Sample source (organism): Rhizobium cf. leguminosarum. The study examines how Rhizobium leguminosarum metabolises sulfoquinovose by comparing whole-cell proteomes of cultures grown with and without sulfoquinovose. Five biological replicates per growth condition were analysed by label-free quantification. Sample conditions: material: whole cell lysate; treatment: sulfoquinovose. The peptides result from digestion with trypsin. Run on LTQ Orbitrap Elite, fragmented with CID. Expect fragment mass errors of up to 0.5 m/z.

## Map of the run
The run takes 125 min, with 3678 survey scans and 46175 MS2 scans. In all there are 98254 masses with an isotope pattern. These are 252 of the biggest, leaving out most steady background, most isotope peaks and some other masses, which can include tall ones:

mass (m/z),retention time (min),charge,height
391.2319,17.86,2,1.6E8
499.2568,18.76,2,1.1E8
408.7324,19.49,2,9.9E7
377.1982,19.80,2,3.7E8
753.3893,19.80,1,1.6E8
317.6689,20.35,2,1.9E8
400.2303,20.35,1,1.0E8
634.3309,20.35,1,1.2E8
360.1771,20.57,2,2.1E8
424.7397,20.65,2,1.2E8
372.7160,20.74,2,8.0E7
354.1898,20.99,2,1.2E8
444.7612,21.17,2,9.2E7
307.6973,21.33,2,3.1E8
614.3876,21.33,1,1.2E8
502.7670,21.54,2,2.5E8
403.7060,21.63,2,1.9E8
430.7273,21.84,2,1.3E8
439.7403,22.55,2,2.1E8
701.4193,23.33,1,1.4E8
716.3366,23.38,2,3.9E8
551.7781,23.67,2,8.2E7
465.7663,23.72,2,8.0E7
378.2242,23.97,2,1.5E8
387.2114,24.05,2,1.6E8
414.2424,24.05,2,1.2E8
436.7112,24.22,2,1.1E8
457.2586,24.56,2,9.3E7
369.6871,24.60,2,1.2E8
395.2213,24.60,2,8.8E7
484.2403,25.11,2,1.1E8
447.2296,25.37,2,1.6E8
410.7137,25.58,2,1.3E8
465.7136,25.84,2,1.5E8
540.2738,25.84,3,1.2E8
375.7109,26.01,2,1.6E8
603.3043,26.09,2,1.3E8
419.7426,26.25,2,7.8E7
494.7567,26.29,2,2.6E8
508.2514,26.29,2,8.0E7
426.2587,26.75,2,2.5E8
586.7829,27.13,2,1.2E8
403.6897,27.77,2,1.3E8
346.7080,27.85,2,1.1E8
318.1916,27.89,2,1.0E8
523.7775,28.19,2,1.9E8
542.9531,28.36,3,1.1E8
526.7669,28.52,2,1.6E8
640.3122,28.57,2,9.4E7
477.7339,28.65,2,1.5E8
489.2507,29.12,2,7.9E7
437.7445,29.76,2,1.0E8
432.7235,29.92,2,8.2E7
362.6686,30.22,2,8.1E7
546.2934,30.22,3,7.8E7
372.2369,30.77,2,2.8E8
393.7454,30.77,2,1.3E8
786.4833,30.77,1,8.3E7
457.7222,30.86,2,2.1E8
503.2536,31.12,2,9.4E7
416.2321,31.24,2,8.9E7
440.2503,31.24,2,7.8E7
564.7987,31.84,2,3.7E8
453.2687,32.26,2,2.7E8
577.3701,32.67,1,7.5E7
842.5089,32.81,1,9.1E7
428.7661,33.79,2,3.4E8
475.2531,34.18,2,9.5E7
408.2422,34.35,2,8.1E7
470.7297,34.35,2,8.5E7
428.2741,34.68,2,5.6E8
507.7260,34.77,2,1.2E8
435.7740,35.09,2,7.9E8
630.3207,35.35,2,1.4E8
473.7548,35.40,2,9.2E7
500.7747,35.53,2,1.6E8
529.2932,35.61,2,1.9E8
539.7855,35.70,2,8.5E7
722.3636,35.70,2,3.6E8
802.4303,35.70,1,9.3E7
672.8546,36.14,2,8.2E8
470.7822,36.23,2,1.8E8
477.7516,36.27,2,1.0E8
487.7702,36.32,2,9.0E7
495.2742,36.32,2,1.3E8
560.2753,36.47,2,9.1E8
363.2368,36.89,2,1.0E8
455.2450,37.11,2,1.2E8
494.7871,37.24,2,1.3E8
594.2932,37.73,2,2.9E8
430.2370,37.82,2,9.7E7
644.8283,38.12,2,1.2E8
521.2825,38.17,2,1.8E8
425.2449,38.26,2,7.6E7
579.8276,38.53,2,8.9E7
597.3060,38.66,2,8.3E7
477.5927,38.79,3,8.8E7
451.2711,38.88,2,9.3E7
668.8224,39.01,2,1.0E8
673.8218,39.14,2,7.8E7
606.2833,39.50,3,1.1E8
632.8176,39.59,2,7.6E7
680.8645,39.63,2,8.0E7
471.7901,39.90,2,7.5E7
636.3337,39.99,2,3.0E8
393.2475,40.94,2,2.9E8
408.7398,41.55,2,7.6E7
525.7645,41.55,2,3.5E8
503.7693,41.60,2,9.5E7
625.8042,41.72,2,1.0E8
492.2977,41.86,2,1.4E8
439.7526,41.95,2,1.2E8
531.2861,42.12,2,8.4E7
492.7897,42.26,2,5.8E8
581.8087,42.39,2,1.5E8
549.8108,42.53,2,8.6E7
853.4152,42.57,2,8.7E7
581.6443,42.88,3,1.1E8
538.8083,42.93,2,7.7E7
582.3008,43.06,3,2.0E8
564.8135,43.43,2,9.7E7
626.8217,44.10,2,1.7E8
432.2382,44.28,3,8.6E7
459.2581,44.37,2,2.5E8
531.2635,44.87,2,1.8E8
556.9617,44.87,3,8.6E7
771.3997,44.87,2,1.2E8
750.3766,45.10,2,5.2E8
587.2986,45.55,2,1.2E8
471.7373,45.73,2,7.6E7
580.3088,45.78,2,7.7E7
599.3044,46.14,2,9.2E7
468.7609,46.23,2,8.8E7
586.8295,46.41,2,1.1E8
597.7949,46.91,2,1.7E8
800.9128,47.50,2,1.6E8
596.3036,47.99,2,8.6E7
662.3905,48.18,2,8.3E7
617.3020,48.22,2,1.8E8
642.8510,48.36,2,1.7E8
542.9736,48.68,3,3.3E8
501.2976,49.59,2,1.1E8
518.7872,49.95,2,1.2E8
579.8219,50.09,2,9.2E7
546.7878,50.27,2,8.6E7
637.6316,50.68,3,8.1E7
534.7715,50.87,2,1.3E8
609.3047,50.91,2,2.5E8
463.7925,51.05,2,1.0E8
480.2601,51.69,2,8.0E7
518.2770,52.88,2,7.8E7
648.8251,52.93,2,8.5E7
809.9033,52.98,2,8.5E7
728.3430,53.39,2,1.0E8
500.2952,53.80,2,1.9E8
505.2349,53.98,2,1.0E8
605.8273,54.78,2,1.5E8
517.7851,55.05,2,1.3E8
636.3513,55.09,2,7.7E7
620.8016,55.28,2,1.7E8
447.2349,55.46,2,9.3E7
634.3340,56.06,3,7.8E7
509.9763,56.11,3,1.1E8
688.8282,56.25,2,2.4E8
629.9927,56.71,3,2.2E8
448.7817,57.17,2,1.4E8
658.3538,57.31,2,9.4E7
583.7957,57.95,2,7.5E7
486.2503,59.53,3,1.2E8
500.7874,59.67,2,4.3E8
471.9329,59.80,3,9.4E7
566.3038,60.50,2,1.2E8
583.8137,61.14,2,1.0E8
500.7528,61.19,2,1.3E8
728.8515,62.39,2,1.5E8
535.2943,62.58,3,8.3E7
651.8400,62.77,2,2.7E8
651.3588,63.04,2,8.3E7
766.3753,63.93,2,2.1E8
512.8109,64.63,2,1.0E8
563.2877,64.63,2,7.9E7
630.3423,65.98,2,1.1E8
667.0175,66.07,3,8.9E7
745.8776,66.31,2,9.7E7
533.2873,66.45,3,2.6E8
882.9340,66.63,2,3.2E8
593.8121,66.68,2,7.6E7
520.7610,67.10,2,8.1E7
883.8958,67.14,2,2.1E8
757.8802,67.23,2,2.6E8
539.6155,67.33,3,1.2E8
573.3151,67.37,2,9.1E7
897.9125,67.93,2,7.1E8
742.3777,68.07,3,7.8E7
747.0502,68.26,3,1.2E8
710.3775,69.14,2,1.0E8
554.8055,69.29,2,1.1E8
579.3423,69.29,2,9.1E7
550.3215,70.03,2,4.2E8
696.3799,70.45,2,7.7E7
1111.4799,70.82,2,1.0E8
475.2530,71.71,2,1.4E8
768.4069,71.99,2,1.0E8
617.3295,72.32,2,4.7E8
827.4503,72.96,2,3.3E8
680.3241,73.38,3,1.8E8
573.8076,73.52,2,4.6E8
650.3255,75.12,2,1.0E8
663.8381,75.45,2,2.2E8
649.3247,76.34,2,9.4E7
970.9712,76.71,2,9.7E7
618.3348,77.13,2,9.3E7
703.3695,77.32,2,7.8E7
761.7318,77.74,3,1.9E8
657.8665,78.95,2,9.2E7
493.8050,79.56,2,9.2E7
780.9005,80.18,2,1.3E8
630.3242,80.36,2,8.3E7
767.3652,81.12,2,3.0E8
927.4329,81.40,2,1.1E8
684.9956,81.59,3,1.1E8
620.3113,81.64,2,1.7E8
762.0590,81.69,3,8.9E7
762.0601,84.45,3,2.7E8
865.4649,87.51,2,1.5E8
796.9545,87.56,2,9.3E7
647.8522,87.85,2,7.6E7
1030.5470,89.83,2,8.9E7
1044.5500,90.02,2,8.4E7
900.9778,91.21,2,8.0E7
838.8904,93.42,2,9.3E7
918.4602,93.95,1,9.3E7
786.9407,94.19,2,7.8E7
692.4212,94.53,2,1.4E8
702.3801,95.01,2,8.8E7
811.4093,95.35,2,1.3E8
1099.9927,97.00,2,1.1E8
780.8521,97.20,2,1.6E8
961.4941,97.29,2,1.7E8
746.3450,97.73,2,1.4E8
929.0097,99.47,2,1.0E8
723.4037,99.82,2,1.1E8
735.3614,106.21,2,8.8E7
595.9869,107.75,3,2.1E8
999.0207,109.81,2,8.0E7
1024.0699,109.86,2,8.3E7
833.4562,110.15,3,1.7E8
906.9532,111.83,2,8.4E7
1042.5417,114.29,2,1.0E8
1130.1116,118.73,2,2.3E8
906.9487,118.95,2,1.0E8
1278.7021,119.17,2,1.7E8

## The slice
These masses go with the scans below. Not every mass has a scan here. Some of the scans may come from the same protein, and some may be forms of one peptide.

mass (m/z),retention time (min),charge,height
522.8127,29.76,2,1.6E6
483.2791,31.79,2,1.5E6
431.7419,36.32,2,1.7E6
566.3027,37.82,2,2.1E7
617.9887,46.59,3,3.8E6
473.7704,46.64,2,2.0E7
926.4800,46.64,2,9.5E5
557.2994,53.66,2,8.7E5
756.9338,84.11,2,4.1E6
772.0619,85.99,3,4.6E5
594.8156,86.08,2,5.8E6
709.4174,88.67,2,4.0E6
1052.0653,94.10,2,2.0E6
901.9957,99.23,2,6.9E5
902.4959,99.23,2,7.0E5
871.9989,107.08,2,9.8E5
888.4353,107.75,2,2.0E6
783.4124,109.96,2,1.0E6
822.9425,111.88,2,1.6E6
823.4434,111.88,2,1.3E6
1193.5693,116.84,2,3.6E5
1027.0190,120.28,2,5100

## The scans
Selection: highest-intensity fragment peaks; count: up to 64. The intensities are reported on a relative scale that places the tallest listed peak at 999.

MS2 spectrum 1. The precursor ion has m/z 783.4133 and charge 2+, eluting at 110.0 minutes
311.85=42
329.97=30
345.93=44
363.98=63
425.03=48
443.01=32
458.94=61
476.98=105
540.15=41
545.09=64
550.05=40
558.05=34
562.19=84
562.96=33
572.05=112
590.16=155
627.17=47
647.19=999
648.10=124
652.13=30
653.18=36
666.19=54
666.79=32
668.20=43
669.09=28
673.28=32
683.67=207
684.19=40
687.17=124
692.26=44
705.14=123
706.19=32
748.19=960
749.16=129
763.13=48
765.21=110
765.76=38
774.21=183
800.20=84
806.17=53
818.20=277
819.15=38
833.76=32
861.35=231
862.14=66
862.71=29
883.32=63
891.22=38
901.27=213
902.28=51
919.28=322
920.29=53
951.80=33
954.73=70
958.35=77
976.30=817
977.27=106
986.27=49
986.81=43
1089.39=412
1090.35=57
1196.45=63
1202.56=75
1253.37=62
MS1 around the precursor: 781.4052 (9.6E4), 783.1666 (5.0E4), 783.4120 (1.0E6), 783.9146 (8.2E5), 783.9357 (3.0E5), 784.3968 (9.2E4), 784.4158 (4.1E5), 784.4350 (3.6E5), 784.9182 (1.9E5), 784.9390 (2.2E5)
Labelled peaks: [(550.05, "y4"), (647.19, "y5 +P"), (748.19, "y6 +T"), (861.35, "y7 +L"), (976.30, "y8 +D"), (1089.39, "y9 +L"), (545.09, "y9²⁺"), (1202.56, "y10 +L"), (666.19, "y11²⁺ +E"), (363.98, "b3 +FSE"), (476.98, "b4 +L"), (590.16, "b5 +L"), (705.14, "b6 +D"), (818.20, "b7 +L"), (919.28, "b8 +T"), (958.35, "y8-H2O"), (345.93, "b3-H2O"), (572.05, "b5-H2O"), (687.17, "b6-H2O"), (800.20, "b7-H2O"), (901.27, "b8-H2O"), (562.19, "a5"), (774.21, "prec-H2O²⁺"), (648.10, "y5 13C"), (706.19, "b6 13C"), (749.16, "y6 13C"), (819.15, "b7 13C"), (902.28, "b8-H2O 13C"), (920.29, "b8 13C"), (977.27, "y8 13C"), (1090.35, "y9 13C")]
ID: FSELLDLTPFLDR - 99%

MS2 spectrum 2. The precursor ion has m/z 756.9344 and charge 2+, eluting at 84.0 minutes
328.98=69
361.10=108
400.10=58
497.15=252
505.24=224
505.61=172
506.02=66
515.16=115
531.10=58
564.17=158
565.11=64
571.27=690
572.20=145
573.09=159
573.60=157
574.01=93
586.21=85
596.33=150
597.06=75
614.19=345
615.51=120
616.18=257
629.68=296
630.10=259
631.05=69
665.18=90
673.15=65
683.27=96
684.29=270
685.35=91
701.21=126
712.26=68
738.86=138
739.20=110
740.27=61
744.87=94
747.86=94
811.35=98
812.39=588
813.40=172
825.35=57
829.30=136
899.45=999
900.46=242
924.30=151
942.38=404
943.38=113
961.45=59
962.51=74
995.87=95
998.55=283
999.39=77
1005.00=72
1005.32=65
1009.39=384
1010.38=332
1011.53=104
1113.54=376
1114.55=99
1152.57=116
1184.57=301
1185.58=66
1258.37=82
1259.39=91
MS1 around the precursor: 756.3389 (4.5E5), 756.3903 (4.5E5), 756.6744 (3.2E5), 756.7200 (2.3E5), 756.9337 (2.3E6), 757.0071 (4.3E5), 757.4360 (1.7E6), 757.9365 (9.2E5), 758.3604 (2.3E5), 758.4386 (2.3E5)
Labelled peaks: [(361.10, "y3 +TLK"), (571.27, "y5 +PI"), (684.29, "y6 +L"), (812.39, "y8 +GA"), (899.45, "y9 +S"), (998.55, "y10 +V"), (1113.54, "y11 +D"), (1184.57, "y12 +A"), (328.98, "b4"), (400.10, "b5 +A"), (515.16, "b6 +D"), (614.19, "b7 +V"), (701.21, "b8 +S"), (829.30, "b10 +GA"), (942.38, "b11 +L"), (1152.57, "b13 +PI"), (497.15, "b6-H2O"), (683.27, "b8-H2O"), (811.35, "b10-H2O"), (924.30, "b11-H2O"), (586.21, "a7"), (673.15, "a8"), (747.86, "prec-H2O²⁺"), (572.20, "y5 13C"), (685.35, "y6 13C"), (813.40, "y8 13C"), (900.46, "y9 13C"), (943.38, "b11 13C"), (999.39, "y10 13C"), (1114.55, "y11 13C"), (1185.58, "y12 13C")]
ID: TGGLADVSGALPITLK - 99%

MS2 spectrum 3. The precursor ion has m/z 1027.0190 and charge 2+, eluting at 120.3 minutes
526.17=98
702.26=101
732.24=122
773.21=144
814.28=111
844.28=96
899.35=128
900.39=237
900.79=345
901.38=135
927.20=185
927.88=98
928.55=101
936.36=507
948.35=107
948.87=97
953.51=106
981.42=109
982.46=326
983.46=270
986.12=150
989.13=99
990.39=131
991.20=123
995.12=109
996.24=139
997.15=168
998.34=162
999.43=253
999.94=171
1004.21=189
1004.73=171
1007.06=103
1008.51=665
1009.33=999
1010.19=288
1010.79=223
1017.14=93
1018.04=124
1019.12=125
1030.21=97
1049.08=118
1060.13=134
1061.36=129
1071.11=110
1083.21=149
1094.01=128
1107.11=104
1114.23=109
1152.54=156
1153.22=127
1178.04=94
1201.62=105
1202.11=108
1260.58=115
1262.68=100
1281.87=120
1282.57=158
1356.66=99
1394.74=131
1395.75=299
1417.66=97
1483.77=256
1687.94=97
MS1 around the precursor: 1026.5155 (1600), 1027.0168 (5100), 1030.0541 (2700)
Labelled peaks: none
ID: none found

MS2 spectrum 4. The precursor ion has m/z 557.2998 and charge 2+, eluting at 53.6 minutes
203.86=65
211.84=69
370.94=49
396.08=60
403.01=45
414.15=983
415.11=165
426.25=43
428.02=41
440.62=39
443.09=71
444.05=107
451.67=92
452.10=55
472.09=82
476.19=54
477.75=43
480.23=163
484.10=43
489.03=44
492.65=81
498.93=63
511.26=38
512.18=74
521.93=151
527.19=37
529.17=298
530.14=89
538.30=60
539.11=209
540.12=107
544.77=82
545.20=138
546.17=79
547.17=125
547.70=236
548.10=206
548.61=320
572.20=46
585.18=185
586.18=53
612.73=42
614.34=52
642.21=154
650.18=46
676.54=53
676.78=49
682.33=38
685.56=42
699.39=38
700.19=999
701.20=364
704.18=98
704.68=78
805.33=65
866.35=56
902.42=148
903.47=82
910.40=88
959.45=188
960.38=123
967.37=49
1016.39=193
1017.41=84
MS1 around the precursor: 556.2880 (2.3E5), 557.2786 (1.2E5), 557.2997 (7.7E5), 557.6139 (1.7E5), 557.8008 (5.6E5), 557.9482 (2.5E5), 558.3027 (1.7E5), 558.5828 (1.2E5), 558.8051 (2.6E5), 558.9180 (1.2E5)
Labelled peaks: [(414.15, "y4"), (529.17, "y5 +D"), (642.21, "y6 +L"), (805.33, "y7 +Y"), (902.42, "y8 +P"), (451.67, "y8²⁺"), (959.45, "y9 +G"), (480.23, "y9²⁺"), (1016.39, "y10 +G"), (211.84, "b3 +PGG"), (472.09, "b5 +PY"), (585.18, "b6 +L"), (700.19, "b7 +D"), (910.40, "b9 +PL"), (967.37, "b10 +G"), (396.08, "y4-H2O"), (511.26, "y5-H2O"), (512.18, "y5-NH3"), (682.33, "b7-H2O"), (548.61, "prec-H2O²⁺"), (415.11, "y4 13C"), (530.14, "y5 13C"), (586.18, "b6 13C"), (701.20, "b7 13C"), (903.47, "y8 13C"), (960.38, "y9 13C"), (1017.41, "y10 13C")]
ID: PGGPYLDPLGK - 99%

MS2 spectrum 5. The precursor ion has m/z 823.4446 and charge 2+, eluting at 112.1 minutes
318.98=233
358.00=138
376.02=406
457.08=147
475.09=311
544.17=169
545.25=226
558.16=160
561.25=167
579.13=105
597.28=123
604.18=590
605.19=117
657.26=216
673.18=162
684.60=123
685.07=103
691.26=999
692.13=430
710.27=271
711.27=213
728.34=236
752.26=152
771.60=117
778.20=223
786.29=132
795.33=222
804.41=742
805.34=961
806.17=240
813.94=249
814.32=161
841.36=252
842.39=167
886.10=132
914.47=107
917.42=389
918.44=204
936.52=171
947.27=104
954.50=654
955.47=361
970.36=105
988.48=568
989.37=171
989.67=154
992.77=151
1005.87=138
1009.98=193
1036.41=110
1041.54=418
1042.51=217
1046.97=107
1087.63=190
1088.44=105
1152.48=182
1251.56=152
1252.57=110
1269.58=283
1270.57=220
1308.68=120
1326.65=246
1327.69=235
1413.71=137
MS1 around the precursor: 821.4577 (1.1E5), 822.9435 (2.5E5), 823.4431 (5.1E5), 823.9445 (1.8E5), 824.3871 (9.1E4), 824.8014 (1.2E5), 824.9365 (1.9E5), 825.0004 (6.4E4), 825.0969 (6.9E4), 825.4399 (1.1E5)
Labelled peaks: [(318.98, "y3 +SGR"), (376.02, "y4 +G"), (475.09, "y5 +V"), (604.18, "y6 +E"), (691.26, "y7 +S"), (804.41, "y8 +L"), (917.42, "y9 +I"), (988.48, "y10 +A"), (1087.63, "y11 +V"), (358.00, "b3 +EDI"), (558.16, "b5 +SL"), (657.26, "b6 +V"), (728.34, "b7 +A"), (841.36, "b8 +I"), (954.50, "b9 +L"), (1041.54, "b10 +S"), (1269.58, "b12 +EV"), (1326.65, "b13 +G"), (1413.71, "b14 +S"), (786.29, "y8-H2O"), (710.27, "b7-H2O"), (936.52, "b9-H2O"), (1152.48, "b11-H2O"), (1251.56, "b12-H2O"), (1308.68, "b13-H2O"), (813.94, "prec-H2O²⁺"), (605.19, "y6 13C"), (692.13, "y7 13C"), (842.39, "b8 13C"), (918.44, "y9 13C"), (955.47, "b9 13C"), (989.37, "y10 13C"), (1042.51, "b10 13C"), (1088.44, "y11 13C"), (1252.57, "b12-H2O 13C"), (1270.57, "b12 13C"), (1327.69, "b13 13C")]
ID: EDISLVAILSEVGSGR via the M+1 peak - 99%

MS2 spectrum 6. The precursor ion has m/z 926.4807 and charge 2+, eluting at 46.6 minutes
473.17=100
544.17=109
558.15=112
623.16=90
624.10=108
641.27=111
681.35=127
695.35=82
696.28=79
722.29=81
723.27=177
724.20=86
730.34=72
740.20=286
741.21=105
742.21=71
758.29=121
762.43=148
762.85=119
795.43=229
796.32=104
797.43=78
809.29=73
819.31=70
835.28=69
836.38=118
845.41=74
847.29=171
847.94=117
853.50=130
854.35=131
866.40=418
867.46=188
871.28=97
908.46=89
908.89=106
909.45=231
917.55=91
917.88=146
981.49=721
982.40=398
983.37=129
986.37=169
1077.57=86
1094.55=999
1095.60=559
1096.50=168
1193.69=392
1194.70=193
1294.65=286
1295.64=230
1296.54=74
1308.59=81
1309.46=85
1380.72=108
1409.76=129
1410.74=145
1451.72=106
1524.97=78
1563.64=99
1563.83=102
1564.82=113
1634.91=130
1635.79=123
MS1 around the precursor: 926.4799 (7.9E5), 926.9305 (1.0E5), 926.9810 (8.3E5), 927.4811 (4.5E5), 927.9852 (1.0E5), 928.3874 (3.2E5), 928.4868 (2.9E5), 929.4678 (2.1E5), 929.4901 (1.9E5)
Labelled peaks: [(473.17, "y5"), (681.35, "y7 +HA"), (795.43, "y8 +N"), (866.40, "y9 +A"), (981.49, "y10 +D"), (1094.55, "y11 +I"), (1193.69, "y12 +V"), (1294.65, "y13 +T"), (1409.76, "y14 +D"), (762.43, "y15²⁺ +N"), (819.31, "y16²⁺ +L"), (558.15, "b6"), (758.29, "b8 +TV"), (986.37, "b10 +ID"), (1308.59, "b13 +ANH"), (1563.83, "b16 +AAL"), (1634.91, "b17 +A"), (1077.57, "y11-NH3"), (641.27, "b7-H2O"), (854.35, "b9-NH3"), (730.34, "a8"), (853.50, "b9-H2O or b18²⁺"), (917.55, "prec-H2O²⁺"), (796.32, "y8 13C"), (867.46, "y9 13C"), (982.40, "y10 13C"), (1095.60, "y11 13C"), (1194.70, "y12 13C"), (1295.64, "y13 13C"), (1564.82, "b16 13C"), (1635.79, "b17 13C")]
ID: TGGLNDTVIDANHAALAAK - 99%

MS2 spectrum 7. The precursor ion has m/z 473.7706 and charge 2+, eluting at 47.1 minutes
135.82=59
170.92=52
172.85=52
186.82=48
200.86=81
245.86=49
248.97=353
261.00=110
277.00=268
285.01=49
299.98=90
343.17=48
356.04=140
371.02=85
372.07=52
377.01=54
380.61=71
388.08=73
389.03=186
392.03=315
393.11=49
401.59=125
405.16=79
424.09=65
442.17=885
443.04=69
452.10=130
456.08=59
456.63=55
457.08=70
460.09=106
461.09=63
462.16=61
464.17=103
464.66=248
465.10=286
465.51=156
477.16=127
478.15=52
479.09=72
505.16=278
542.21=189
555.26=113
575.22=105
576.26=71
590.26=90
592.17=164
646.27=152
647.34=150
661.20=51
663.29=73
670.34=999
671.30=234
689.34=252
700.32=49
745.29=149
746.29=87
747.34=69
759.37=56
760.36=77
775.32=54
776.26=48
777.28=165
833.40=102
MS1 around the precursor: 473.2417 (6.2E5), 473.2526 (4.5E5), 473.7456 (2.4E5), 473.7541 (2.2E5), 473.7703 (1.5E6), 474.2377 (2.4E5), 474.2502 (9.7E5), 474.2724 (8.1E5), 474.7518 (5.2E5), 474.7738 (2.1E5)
Labelled peaks: [(442.17, "y4"), (555.26, "y5 +I"), (670.34, "y6 +D"), (833.40, "y7 +Y"), (277.00, "b2 +IY"), (392.03, "b3 +D"), (505.16, "b4 +I"), (248.97, "a2"), (477.16, "a4"), (464.66, "prec-H2O²⁺"), (393.11, "b3 13C"), (443.04, "y4 13C"), (671.30, "y6 13C")]
ID: IYDIPVAR - 80%; else something unlisted - 20%

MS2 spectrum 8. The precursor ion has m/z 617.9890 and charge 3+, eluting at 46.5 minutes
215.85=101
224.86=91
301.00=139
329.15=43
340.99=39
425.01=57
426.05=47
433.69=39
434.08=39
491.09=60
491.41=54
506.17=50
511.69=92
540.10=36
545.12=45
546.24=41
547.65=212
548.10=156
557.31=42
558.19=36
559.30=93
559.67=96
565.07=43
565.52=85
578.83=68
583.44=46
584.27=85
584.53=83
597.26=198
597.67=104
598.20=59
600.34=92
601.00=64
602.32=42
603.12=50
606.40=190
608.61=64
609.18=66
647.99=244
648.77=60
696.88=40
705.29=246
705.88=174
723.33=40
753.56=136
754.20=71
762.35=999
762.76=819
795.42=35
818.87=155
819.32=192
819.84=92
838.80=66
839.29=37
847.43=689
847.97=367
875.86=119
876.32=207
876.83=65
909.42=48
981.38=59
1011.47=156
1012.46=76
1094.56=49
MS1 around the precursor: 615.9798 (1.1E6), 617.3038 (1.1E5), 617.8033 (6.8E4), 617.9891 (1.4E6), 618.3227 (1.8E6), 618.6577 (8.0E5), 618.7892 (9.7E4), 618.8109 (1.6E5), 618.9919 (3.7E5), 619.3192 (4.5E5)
The same neutral mass as scan 6, at another charge and at about the same time. Recurring here: scan 6's y8, y10, y11, y15²⁺ and y16²⁺.
Labelled peaks: [(795.42, "y8"), (433.69, "y9²⁺ +A"), (981.38, "y10 +D"), (491.41, "y10²⁺"), (1094.56, "y11 +I"), (547.65, "y11²⁺"), (597.26, "y12²⁺ +V"), (647.99, "y13²⁺ +T"), (705.29, "y14²⁺ +D"), (762.35, "y15²⁺ +N"), (819.32, "y16²⁺ +L"), (847.43, "y17²⁺ +G"), (565.52, "y17³⁺"), (876.32, "y18²⁺ +G"), (584.53, "y18³⁺"), (329.15, "b4"), (753.56, "y15-H2O²⁺")]
ID: TGGLNDTVIDANHAALAAK - 99%

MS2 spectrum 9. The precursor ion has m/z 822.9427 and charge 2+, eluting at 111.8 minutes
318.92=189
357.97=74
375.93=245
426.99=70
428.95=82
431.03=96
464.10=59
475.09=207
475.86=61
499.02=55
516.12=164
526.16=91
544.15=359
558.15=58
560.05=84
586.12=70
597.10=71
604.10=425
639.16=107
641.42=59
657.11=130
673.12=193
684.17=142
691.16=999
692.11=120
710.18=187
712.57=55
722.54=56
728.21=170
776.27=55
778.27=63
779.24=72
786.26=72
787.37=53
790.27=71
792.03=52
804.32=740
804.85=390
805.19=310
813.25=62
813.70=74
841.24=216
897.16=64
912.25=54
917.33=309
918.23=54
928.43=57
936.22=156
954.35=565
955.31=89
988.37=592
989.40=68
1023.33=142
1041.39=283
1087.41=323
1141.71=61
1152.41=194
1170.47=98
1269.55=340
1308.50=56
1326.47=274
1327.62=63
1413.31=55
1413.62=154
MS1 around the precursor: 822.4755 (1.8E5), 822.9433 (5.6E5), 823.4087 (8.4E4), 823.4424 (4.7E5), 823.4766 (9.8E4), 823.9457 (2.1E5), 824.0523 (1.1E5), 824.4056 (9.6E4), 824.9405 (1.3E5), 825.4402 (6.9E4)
Labelled peaks: [(318.92, "y3 +SGR"), (375.93, "y4 +G"), (475.09, "y5 +V"), (604.10, "y6 +E"), (691.16, "y7 +S"), (804.32, "y8 +L"), (917.33, "y9 +I"), (988.37, "y10 +A"), (1087.41, "y11 +V"), (544.15, "y11²⁺"), (558.15, "b5"), (657.11, "b6 +V"), (728.21, "b7 +A"), (841.24, "b8 +I"), (954.35, "b9 +L"), (1041.39, "b10 +S"), (1170.47, "b11 +E"), (1269.55, "b12 +V"), (1326.47, "b13 +G"), (1413.62, "b14 +S"), (586.12, "y6-H2O"), (673.12, "y7-H2O"), (786.26, "y8-H2O"), (426.99, "b4-H2O"), (639.16, "b6-H2O"), (710.18, "b7-H2O"), (1023.33, "b10-H2O"), (1152.41, "b11-H2O"), (1308.50, "b13-H2O"), (813.70, "prec-H2O²⁺"), (692.11, "y7 13C"), (918.23, "y9 13C"), (955.31, "b9 13C"), (989.40, "y10 13C"), (1327.62, "b13 13C")]
ID: EDISLVAILSEVGSGR - 99%

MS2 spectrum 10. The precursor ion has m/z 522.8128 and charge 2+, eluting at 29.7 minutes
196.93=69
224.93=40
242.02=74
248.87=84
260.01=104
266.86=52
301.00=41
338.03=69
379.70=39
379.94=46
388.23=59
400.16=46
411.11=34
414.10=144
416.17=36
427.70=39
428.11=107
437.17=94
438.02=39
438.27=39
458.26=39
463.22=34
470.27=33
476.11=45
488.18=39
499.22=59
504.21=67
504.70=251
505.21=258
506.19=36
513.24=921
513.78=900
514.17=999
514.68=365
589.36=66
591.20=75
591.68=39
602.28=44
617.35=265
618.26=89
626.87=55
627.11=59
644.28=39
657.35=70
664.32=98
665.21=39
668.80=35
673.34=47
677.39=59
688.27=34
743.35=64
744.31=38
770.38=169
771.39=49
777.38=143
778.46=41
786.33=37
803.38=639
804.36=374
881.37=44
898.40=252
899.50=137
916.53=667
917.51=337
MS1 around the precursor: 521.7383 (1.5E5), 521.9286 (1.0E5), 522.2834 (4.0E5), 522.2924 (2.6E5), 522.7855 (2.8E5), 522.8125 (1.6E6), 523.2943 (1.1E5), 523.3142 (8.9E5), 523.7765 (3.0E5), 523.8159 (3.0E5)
Labelled peaks: [(388.23, "y3 +LQK"), (617.35, "y5 +TQ"), (803.38, "y6 +W"), (916.53, "y7 +L"), (242.02, "b2 +KL"), (428.11, "b3 +W"), (657.35, "b5 +TQ"), (770.38, "b6 +L"), (898.40, "b7 +Q"), (499.22, "y4-NH3"), (786.33, "y6-NH3"), (411.11, "b3-NH3"), (881.37, "b7-NH3"), (400.16, "a3"), (514.17, "prec-H2O²⁺"), (618.26, "y5 13C"), (771.39, "b6 13C"), (804.36, "y6 13C"), (899.50, "b7 13C"), (917.51, "y7 13C")]
ID: KLWTQLQK - 85%; else something unlisted - 15%

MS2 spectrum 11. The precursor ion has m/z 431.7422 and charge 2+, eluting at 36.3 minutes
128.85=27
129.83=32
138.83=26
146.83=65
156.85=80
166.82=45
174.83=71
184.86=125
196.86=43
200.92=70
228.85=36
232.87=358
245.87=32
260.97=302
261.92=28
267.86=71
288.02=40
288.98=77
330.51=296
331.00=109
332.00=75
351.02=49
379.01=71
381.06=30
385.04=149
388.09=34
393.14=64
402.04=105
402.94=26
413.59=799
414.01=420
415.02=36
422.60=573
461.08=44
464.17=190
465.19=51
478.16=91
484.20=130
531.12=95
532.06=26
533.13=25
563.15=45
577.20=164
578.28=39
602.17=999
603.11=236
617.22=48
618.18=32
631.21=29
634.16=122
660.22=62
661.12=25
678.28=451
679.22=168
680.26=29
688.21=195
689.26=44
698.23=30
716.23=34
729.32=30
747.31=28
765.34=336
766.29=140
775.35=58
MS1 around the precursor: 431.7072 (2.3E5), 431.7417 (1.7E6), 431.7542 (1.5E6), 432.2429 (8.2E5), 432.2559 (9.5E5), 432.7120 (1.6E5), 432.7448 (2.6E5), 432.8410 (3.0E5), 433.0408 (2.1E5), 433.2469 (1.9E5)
Labelled peaks: [(288.98, "y2 +NR"), (402.04, "y3 +I"), (531.12, "y4 +E"), (602.17, "y5 +A"), (260.97, "b2 +FL"), (461.08, "b4 +AE"), (688.21, "b6 +IN"), (385.04, "y3-NH3"), (698.23, "y6-NH3"), (232.87, "a2"), (660.22, "a6"), (422.60, "prec-H2O²⁺"), (402.94, "y3 13C"), (532.06, "y4 13C"), (603.11, "y5 13C"), (689.26, "b6 13C")]
ID: FLAEINR - 45%; else something unlisted - 55%

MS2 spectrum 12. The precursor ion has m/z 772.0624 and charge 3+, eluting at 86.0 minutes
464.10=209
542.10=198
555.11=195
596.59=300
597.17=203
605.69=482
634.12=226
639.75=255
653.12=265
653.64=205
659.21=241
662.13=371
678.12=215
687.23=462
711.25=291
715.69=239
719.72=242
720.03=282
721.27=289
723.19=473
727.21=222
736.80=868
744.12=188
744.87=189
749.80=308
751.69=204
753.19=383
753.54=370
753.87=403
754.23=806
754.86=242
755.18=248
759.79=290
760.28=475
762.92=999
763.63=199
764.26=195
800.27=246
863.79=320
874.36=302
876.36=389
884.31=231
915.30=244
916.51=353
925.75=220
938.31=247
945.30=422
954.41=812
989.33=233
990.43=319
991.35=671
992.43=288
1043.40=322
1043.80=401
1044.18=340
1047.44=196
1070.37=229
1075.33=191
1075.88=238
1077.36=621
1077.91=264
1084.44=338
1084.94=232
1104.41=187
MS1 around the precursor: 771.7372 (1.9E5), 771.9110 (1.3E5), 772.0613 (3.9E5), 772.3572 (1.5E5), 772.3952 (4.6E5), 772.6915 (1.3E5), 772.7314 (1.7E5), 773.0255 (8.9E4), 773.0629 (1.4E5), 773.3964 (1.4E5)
Labelled peaks: [(464.10, "y4"), (721.27, "y7 +GTV"), (884.31, "y8 +Y"), (1047.44, "y9 +Y"), (753.87, "y13²⁺"), (938.31, "b9"), (876.36, "b16²⁺"), (954.41, "b18²⁺ +VG"), (1084.44, "b20²⁺ +FL")]
ID: LPAHAFATESIEYYGTVGFLK - 85%; else something unlisted - 15%

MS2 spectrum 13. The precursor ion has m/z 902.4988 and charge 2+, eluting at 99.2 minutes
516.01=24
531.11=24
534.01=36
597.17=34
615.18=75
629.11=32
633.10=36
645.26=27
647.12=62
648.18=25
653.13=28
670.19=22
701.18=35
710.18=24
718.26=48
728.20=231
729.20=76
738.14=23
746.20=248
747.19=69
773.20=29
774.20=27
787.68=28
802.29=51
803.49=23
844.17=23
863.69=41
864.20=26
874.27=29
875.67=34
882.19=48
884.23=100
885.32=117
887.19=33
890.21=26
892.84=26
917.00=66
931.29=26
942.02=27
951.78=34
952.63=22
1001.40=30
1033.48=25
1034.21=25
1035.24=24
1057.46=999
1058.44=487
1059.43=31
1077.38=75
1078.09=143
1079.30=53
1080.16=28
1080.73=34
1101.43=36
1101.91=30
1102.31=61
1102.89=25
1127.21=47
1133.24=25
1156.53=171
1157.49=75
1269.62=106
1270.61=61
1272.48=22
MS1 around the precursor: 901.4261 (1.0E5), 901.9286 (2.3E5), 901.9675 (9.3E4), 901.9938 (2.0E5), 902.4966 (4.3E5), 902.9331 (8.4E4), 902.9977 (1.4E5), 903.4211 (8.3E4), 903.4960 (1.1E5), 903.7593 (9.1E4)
Labelled peaks: [(531.11, "y5"), (802.29, "y8 +GTL"), (1057.46, "y11 +PSA"), (1156.53, "y12 +V"), (1269.62, "y13 +L"), (647.12, "b6"), (746.20, "b7 +V"), (1001.40, "b10 +PSA"), (1272.48, "b13 +GTL"), (516.01, "b5-H2O"), (629.11, "b6-H2O"), (728.20, "b7-H2O"), (718.26, "a7"), (648.18, "b6 13C"), (729.20, "b7-H2O 13C"), (747.19, "b7 13C"), (803.49, "y8 13C"), (1157.49, "y12 13C"), (1270.61, "y13 13C")]
ID: MMTGILVPSAGTLSVLGR via the M+1 peak - 75%; else something unlisted - 25%

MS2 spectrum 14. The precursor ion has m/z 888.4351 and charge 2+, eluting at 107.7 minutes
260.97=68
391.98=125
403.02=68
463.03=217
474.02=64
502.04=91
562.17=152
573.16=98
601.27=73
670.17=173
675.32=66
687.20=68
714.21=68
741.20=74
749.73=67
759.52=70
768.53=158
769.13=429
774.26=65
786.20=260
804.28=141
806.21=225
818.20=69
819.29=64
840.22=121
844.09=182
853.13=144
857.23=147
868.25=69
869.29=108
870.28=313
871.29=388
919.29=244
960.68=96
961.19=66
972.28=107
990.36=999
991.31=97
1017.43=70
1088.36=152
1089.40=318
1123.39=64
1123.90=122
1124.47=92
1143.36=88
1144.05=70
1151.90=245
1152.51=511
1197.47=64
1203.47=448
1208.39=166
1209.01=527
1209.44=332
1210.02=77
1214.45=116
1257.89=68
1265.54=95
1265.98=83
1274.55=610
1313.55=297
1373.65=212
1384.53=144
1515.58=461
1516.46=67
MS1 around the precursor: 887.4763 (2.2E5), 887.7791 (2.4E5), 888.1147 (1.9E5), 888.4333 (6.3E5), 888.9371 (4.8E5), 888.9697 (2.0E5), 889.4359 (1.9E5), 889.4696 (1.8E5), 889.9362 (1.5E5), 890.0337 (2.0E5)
Labelled peaks: [(260.97, "y3 +GGK"), (391.98, "y4 +M"), (463.03, "y5 +A"), (562.17, "y6 +V"), (675.32, "y7 +I"), (804.28, "y8 +E"), (919.29, "y9 +D"), (990.36, "y10 +A"), (1089.40, "y11 +V"), (1203.47, "y12 +N"), (1274.55, "y13 +A"), (1373.65, "y14 +V"), (403.02, "b4"), (502.04, "b5 +V"), (573.16, "b6 +A"), (687.20, "b7 +N"), (786.20, "b8 +V"), (857.23, "b9 +A"), (972.28, "b10 +D"), (1214.45, "b12 +EI"), (1313.55, "b13 +V"), (1384.53, "b14 +A"), (1515.58, "b15 +M"), (670.17, "b7-NH3"), (769.13, "b8-NH3"), (840.22, "b9-NH3"), (1197.47, "b12-NH3"), (474.02, "a5"), (991.31, "y10 13C"), (1516.46, "b15 13C")]
ID: GMDVVANVADEIVAMGGK - 99%

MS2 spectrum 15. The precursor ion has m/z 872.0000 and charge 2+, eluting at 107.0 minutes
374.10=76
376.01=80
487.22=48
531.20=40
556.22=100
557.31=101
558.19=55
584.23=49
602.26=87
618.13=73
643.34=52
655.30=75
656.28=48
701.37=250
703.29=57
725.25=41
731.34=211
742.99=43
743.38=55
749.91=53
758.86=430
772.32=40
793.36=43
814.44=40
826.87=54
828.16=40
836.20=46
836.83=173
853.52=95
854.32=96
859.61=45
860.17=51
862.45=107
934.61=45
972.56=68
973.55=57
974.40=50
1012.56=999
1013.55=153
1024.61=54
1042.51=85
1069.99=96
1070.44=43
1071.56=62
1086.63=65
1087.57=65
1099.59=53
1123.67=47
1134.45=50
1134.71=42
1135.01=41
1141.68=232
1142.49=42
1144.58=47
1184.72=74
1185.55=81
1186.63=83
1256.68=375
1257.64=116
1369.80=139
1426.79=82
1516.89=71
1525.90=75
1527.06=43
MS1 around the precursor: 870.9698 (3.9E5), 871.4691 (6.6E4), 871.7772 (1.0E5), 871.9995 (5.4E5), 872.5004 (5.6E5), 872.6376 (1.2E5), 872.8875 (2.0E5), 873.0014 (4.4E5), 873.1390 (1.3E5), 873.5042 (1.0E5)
Labelled peaks: [(531.20, "y5"), (701.37, "y7 +GL"), (814.44, "y8 +I"), (1012.56, "y10 +PT"), (1141.68, "y11 +E"), (1256.68, "y12 +D"), (1369.80, "y13 +L"), (1516.89, "y14 +F"), (758.86, "y14²⁺"), (374.10, "b3 +ILF"), (487.22, "b4 +L"), (602.26, "b5 +D"), (731.34, "b6 +E"), (1042.51, "b9 +PTI"), (1099.59, "b10 +G"), (1426.79, "b13 +LDV"), (1525.90, "b14 +V"), (1123.67, "y11-H2O"), (584.23, "b5-H2O"), (1024.61, "b9-H2O"), (703.29, "a6"), (1071.56, "a10"), (1184.72, "a11"), (1013.55, "y10 13C"), (1142.49, "y11 13C"), (1257.64, "y12 13C"), (1527.06, "b14 13C")]
ID: ILFLDEPTIGLDVVAK - 99%

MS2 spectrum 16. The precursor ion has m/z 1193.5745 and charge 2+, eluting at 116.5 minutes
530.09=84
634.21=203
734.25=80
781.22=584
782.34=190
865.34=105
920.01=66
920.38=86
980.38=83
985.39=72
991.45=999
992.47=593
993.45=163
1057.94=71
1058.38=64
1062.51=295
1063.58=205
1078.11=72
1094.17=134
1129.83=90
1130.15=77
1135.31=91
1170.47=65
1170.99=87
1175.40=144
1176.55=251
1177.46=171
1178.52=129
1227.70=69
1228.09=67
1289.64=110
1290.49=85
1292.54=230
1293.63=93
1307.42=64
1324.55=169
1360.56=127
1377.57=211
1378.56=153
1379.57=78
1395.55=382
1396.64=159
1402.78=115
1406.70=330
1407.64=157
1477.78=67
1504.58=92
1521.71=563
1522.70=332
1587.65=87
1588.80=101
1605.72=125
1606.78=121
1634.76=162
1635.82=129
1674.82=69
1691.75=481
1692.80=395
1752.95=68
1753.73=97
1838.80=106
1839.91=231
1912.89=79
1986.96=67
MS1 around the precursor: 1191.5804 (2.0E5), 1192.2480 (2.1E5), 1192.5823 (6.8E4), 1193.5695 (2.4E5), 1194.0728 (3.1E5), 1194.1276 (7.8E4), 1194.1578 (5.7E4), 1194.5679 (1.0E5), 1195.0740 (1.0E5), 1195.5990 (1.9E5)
Labelled peaks: [(634.21, "y5"), (781.22, "y6 +F"), (991.45, "y8 +PI"), (1062.51, "y9 +A"), (1292.54, "y11 +DD"), (1406.70, "y12 +N"), (1521.71, "y13 +D"), (1634.76, "y14 +L"), (1691.75, "y15 +G"), (1838.80, "y16 +F"), (920.38, "y16²⁺"), (1057.94, "y18²⁺ +EF"), (865.34, "b8"), (980.38, "b9 +D"), (1324.55, "b12 +NDD"), (1395.55, "b13 +A"), (1605.72, "b15 +PI"), (1752.95, "b16 +F"), (1912.89, "b17 +C(+57.02)"), (1504.58, "y13-NH3"), (1674.82, "y15-NH3"), (530.09, "b5-H2O"), (734.25, "b7-H2O"), (1307.42, "b12-NH3"), (1377.57, "b13-H2O"), (1587.65, "b15-H2O"), (782.34, "y6 13C"), (992.47, "y8 13C"), (1063.58, "y9 13C"), (1293.63, "y11 13C"), (1396.64, "b13 13C"), (1407.64, "y12 13C"), (1522.70, "y13 13C"), (1606.78, "b15 13C"), (1635.82, "y14 13C"), (1692.80, "y15 13C")]
ID: SIAEFFGLDNDDAPIFC(+57.02)VISR - 99%

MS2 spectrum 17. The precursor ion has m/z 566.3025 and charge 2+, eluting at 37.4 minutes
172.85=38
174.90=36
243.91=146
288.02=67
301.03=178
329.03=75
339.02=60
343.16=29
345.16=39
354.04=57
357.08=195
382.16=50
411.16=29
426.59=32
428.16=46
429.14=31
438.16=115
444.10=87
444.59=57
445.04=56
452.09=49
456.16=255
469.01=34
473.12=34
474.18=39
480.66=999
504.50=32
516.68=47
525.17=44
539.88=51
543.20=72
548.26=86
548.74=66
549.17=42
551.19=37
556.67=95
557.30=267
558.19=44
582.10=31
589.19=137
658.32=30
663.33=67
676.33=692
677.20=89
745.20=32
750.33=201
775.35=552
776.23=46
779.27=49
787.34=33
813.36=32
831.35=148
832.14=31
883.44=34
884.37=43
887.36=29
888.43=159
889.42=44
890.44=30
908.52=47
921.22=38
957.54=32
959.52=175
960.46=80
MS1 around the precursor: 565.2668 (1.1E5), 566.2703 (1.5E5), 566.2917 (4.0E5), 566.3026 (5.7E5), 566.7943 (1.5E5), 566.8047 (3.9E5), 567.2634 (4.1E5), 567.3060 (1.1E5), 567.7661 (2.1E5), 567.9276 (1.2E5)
Labelled peaks: [(174.90, "y1 +R"), (288.02, "y2 +L"), (345.16, "y3 +G"), (474.18, "y4 +E"), (589.19, "y5 +D"), (676.33, "y6 +S"), (775.35, "y7 +V"), (888.43, "y8 +L"), (959.52, "y9 +A"), (480.66, "y9²⁺"), (172.85, "b2 +TA"), (243.91, "b3 +A"), (357.08, "b4 +L"), (456.16, "b5 +V"), (543.20, "b6 +S"), (787.34, "b8 +DE"), (957.54, "b10 +GL"), (438.16, "b5-H2O"), (525.17, "b6-H2O"), (329.03, "a4"), (557.30, "prec-H2O²⁺"), (677.20, "y6 13C"), (776.23, "y7 13C"), (889.42, "y8 13C"), (960.46, "y9 13C")]
ID: TAALVSDEGLR - 99%

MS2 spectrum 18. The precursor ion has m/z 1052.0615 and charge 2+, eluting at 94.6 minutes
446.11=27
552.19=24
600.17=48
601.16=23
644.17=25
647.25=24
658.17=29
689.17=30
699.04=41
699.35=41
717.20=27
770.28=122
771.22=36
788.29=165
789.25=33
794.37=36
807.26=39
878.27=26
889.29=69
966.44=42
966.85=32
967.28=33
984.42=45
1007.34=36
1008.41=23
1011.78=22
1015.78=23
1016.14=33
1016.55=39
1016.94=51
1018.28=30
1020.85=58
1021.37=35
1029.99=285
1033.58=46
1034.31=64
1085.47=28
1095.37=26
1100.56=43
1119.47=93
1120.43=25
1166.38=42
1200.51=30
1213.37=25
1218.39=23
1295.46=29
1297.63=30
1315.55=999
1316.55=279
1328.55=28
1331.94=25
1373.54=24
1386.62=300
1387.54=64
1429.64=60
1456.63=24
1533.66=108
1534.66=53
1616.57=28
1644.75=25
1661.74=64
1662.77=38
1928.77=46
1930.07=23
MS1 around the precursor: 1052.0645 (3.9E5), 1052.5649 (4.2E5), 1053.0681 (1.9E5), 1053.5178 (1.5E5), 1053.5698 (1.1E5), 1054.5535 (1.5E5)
Labelled peaks: [(600.17, "y5"), (889.29, "y8 +TGM"), (1018.28, "y9 +E"), (1119.47, "y10 +T"), (1315.55, "y12 +PV"), (1386.62, "y13 +A"), (1533.66, "y14 +F"), (1661.74, "y15 +Q"), (966.85, "y18²⁺ +TGI"), (717.20, "b7"), (984.42, "b10 +APV"), (1085.47, "b11 +T"), (1616.57, "b16"), (1928.77, "b19 +QAI"), (1200.51, "y11-H2O"), (1644.75, "y15-NH3"), (552.19, "b6-H2O"), (699.35, "b7-H2O"), (966.44, "b10-H2O"), (689.17, "a7"), (770.28, "b8-H2O or y7-H2O"), (788.29, "y7 or b8"), (601.16, "y5 13C"), (1120.43, "y10 13C"), (1316.55, "y12 13C"), (1387.54, "y13 13C"), (1534.66, "y14 13C"), (1662.77, "y15 13C")]
ID: VATGIQFAPVTETGMLQAIR - 99%

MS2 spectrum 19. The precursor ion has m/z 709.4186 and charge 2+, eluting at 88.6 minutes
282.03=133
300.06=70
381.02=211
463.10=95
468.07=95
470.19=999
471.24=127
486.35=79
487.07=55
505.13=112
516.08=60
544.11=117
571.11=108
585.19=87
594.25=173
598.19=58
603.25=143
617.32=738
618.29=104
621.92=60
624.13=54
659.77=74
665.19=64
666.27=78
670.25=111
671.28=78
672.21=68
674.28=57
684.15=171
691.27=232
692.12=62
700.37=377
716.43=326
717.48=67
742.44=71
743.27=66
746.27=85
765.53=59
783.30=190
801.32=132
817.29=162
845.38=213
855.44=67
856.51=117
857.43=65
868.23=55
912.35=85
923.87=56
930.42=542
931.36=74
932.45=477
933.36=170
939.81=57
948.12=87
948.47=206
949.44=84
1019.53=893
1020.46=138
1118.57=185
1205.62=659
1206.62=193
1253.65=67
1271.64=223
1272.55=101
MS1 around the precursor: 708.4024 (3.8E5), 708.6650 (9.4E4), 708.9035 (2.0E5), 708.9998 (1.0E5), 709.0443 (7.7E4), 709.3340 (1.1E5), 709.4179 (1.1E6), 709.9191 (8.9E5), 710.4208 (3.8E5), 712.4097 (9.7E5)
Labelled peaks: [(470.19, "y4"), (617.32, "y5 +F"), (716.43, "y6 +V"), (845.38, "y7 +E"), (932.45, "y8 +S"), (1019.53, "y9 +S"), (1118.57, "y10 +V"), (1205.62, "y11 +S"), (603.25, "y11²⁺"), (659.77, "y12²⁺ +L"), (300.06, "b3 +VLS"), (486.35, "b5 +VS"), (801.32, "b8 +SEV"), (948.47, "b9 +F"), (1271.64, "b12 +PLI"), (594.25, "y11-H2O²⁺"), (282.03, "b3-H2O"), (783.30, "b8-H2O"), (930.42, "b9-H2O"), (1253.65, "b12-H2O"), (674.28, "a7"), (700.37, "prec-H2O²⁺"), (471.24, "y4 13C"), (618.29, "y5 13C"), (717.48, "y6 13C"), (931.36, "b9-H2O 13C"), (933.36, "y8 13C"), (949.44, "b9 13C"), (1020.46, "y9 13C"), (1206.62, "y11 13C"), (1272.55, "b12 13C")]
ID: VLSVSSEVFPLIK - 99%

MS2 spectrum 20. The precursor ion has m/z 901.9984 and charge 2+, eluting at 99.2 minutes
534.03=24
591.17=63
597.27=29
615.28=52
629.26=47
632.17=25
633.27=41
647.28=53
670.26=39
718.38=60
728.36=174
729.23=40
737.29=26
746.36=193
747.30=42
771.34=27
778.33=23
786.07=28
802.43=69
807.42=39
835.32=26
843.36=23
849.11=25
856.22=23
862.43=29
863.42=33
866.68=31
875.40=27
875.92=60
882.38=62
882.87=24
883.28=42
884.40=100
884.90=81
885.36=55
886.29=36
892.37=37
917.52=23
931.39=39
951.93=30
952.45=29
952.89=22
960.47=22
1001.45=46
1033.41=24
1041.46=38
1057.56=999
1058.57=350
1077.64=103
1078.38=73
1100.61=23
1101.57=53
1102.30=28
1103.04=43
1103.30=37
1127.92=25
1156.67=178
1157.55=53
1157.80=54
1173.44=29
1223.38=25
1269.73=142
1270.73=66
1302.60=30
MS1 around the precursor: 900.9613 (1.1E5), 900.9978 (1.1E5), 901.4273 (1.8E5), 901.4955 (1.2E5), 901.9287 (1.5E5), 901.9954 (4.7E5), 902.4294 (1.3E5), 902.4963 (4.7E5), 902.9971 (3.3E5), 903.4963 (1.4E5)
Labelled peaks: [(802.43, "y8"), (960.47, "y10 +SA"), (1057.56, "y11 +P"), (1156.67, "y12 +V"), (1269.73, "y13 +L"), (647.28, "b6"), (746.36, "b7 +V"), (843.36, "b8 +P"), (1001.45, "b10 +SA"), (629.26, "b6-H2O"), (718.38, "a7"), (728.36, "b7-H2O or y7-NH3"), (747.30, "b7 13C"), (1157.55, "y12 13C"), (1270.73, "y13 13C")]
ID: MMTGILVPSAGTLSVLGR - 90%

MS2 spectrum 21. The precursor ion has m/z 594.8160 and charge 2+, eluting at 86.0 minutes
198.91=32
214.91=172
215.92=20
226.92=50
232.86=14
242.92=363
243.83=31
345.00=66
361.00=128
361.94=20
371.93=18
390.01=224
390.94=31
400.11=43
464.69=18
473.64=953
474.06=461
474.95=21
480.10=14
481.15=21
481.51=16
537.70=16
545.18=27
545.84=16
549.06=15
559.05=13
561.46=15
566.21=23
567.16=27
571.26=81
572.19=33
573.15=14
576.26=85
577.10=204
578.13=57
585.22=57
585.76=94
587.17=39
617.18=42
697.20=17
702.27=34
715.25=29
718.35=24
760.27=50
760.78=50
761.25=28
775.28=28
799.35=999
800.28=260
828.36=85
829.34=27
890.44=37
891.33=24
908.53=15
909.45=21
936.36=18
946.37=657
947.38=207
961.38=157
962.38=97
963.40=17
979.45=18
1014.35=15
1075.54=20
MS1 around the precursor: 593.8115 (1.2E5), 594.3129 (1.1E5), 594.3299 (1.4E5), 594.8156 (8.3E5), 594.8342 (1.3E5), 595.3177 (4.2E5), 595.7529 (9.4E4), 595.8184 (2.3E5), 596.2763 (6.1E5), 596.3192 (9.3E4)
Labelled peaks: [(361.00, "y3 +GER"), (474.06, "y4 +L"), (587.17, "y5 +L"), (702.27, "y6 +D"), (799.35, "y7 +P"), (400.11, "y7²⁺"), (946.37, "y8 +F"), (473.64, "y8²⁺"), (242.92, "b2 +LE"), (390.01, "b3 +F"), (715.25, "b6 +PDL"), (828.36, "b7 +L"), (1014.35, "b9 +GE"), (697.20, "b6-H2O"), (214.91, "a2"), (585.76, "prec-H2O²⁺"), (361.94, "y3 13C"), (390.94, "b3 13C"), (474.95, "y4 13C"), (800.28, "y7 13C"), (829.34, "b7 13C"), (947.38, "y8 13C")]
ID: LEFPDLLGER - 99%

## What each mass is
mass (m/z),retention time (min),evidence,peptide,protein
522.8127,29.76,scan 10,KLWTQLQK,glgA
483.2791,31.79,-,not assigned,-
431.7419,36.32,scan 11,FLAEINR (only a guess),"ATP-binding cassette domain-containing protein (A0A7M3DWQ9), if the peptide is right"
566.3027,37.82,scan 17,TAALVSDEGLR,ATP-binding cassette domain-containing protein (A0A7M3DWQ9)
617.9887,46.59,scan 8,TGGLNDTVIDANHAALAAK,glgA
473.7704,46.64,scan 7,IYDIPVAR (uncertain),"ATP-binding cassette domain-containing protein (A0A7M3DWQ9), if the peptide is right"
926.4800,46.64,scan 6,TGGLNDTVIDANHAALAAK,glgA
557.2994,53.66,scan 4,PGGPYLDPLGK,glgA
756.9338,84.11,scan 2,TGGLADVSGALPITLK,glgA
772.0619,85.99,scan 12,LPAHAFATESIEYYGTVGFLK,glgA
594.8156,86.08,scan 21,LEFPDLLGER,glgA
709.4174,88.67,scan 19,VLSVSSEVFPLIK,glgA
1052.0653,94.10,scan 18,VATGIQFAPVTETGMLQAIR,glgA
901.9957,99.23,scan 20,MMTGILVPSAGTLSVLGR,ATP-binding cassette domain-containing protein (A0A7M3DWQ9)
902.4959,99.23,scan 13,MMTGILVPSAGTLSVLGR via the M+1 peak (uncertain),"ATP-binding cassette domain-containing protein (A0A7M3DWQ9), if the peptide is right"
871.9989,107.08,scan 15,ILFLDEPTIGLDVVAK,ATP-binding cassette domain-containing protein (A0A7M3DWQ9)
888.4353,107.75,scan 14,GMDVVANVADEIVAMGGK,a variant or close relative of glgA
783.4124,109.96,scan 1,FSELLDLTPFLDR,ATP-binding cassette domain-containing protein (A0A7M3DWQ9)
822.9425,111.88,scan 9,EDISLVAILSEVGSGR,ATP-binding cassette domain-containing protein (A0A7M3DWQ9)
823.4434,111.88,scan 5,EDISLVAILSEVGSGR via the M+1 peak,ATP-binding cassette domain-containing protein (A0A7M3DWQ9)
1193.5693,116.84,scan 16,SIAEFFGLDNDDAPIFC(+57.02)VISR,glgA
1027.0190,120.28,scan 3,not assigned,-

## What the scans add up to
- Scans 1, 5, 9, 15, 17 and 20: 5 peptides of ATP-binding cassette domain-containing protein (ELH90_16585, A0A7M3DWQ9, Rhizobium leguminosarum). These scans cover residues 70-87, 141-153, 178-193, 270-280 and 288-303 of its 339 residues. Scans 7, 11 and 13 may belong here too.
- Scans 2, 4, 6, 8, 10, 12, 14, 16, 18, 19 and 21: 10 peptides of Glycogen synthase (glgA, A0A4Q1U515, Rhizobium leguminosarum) or of its close relatives.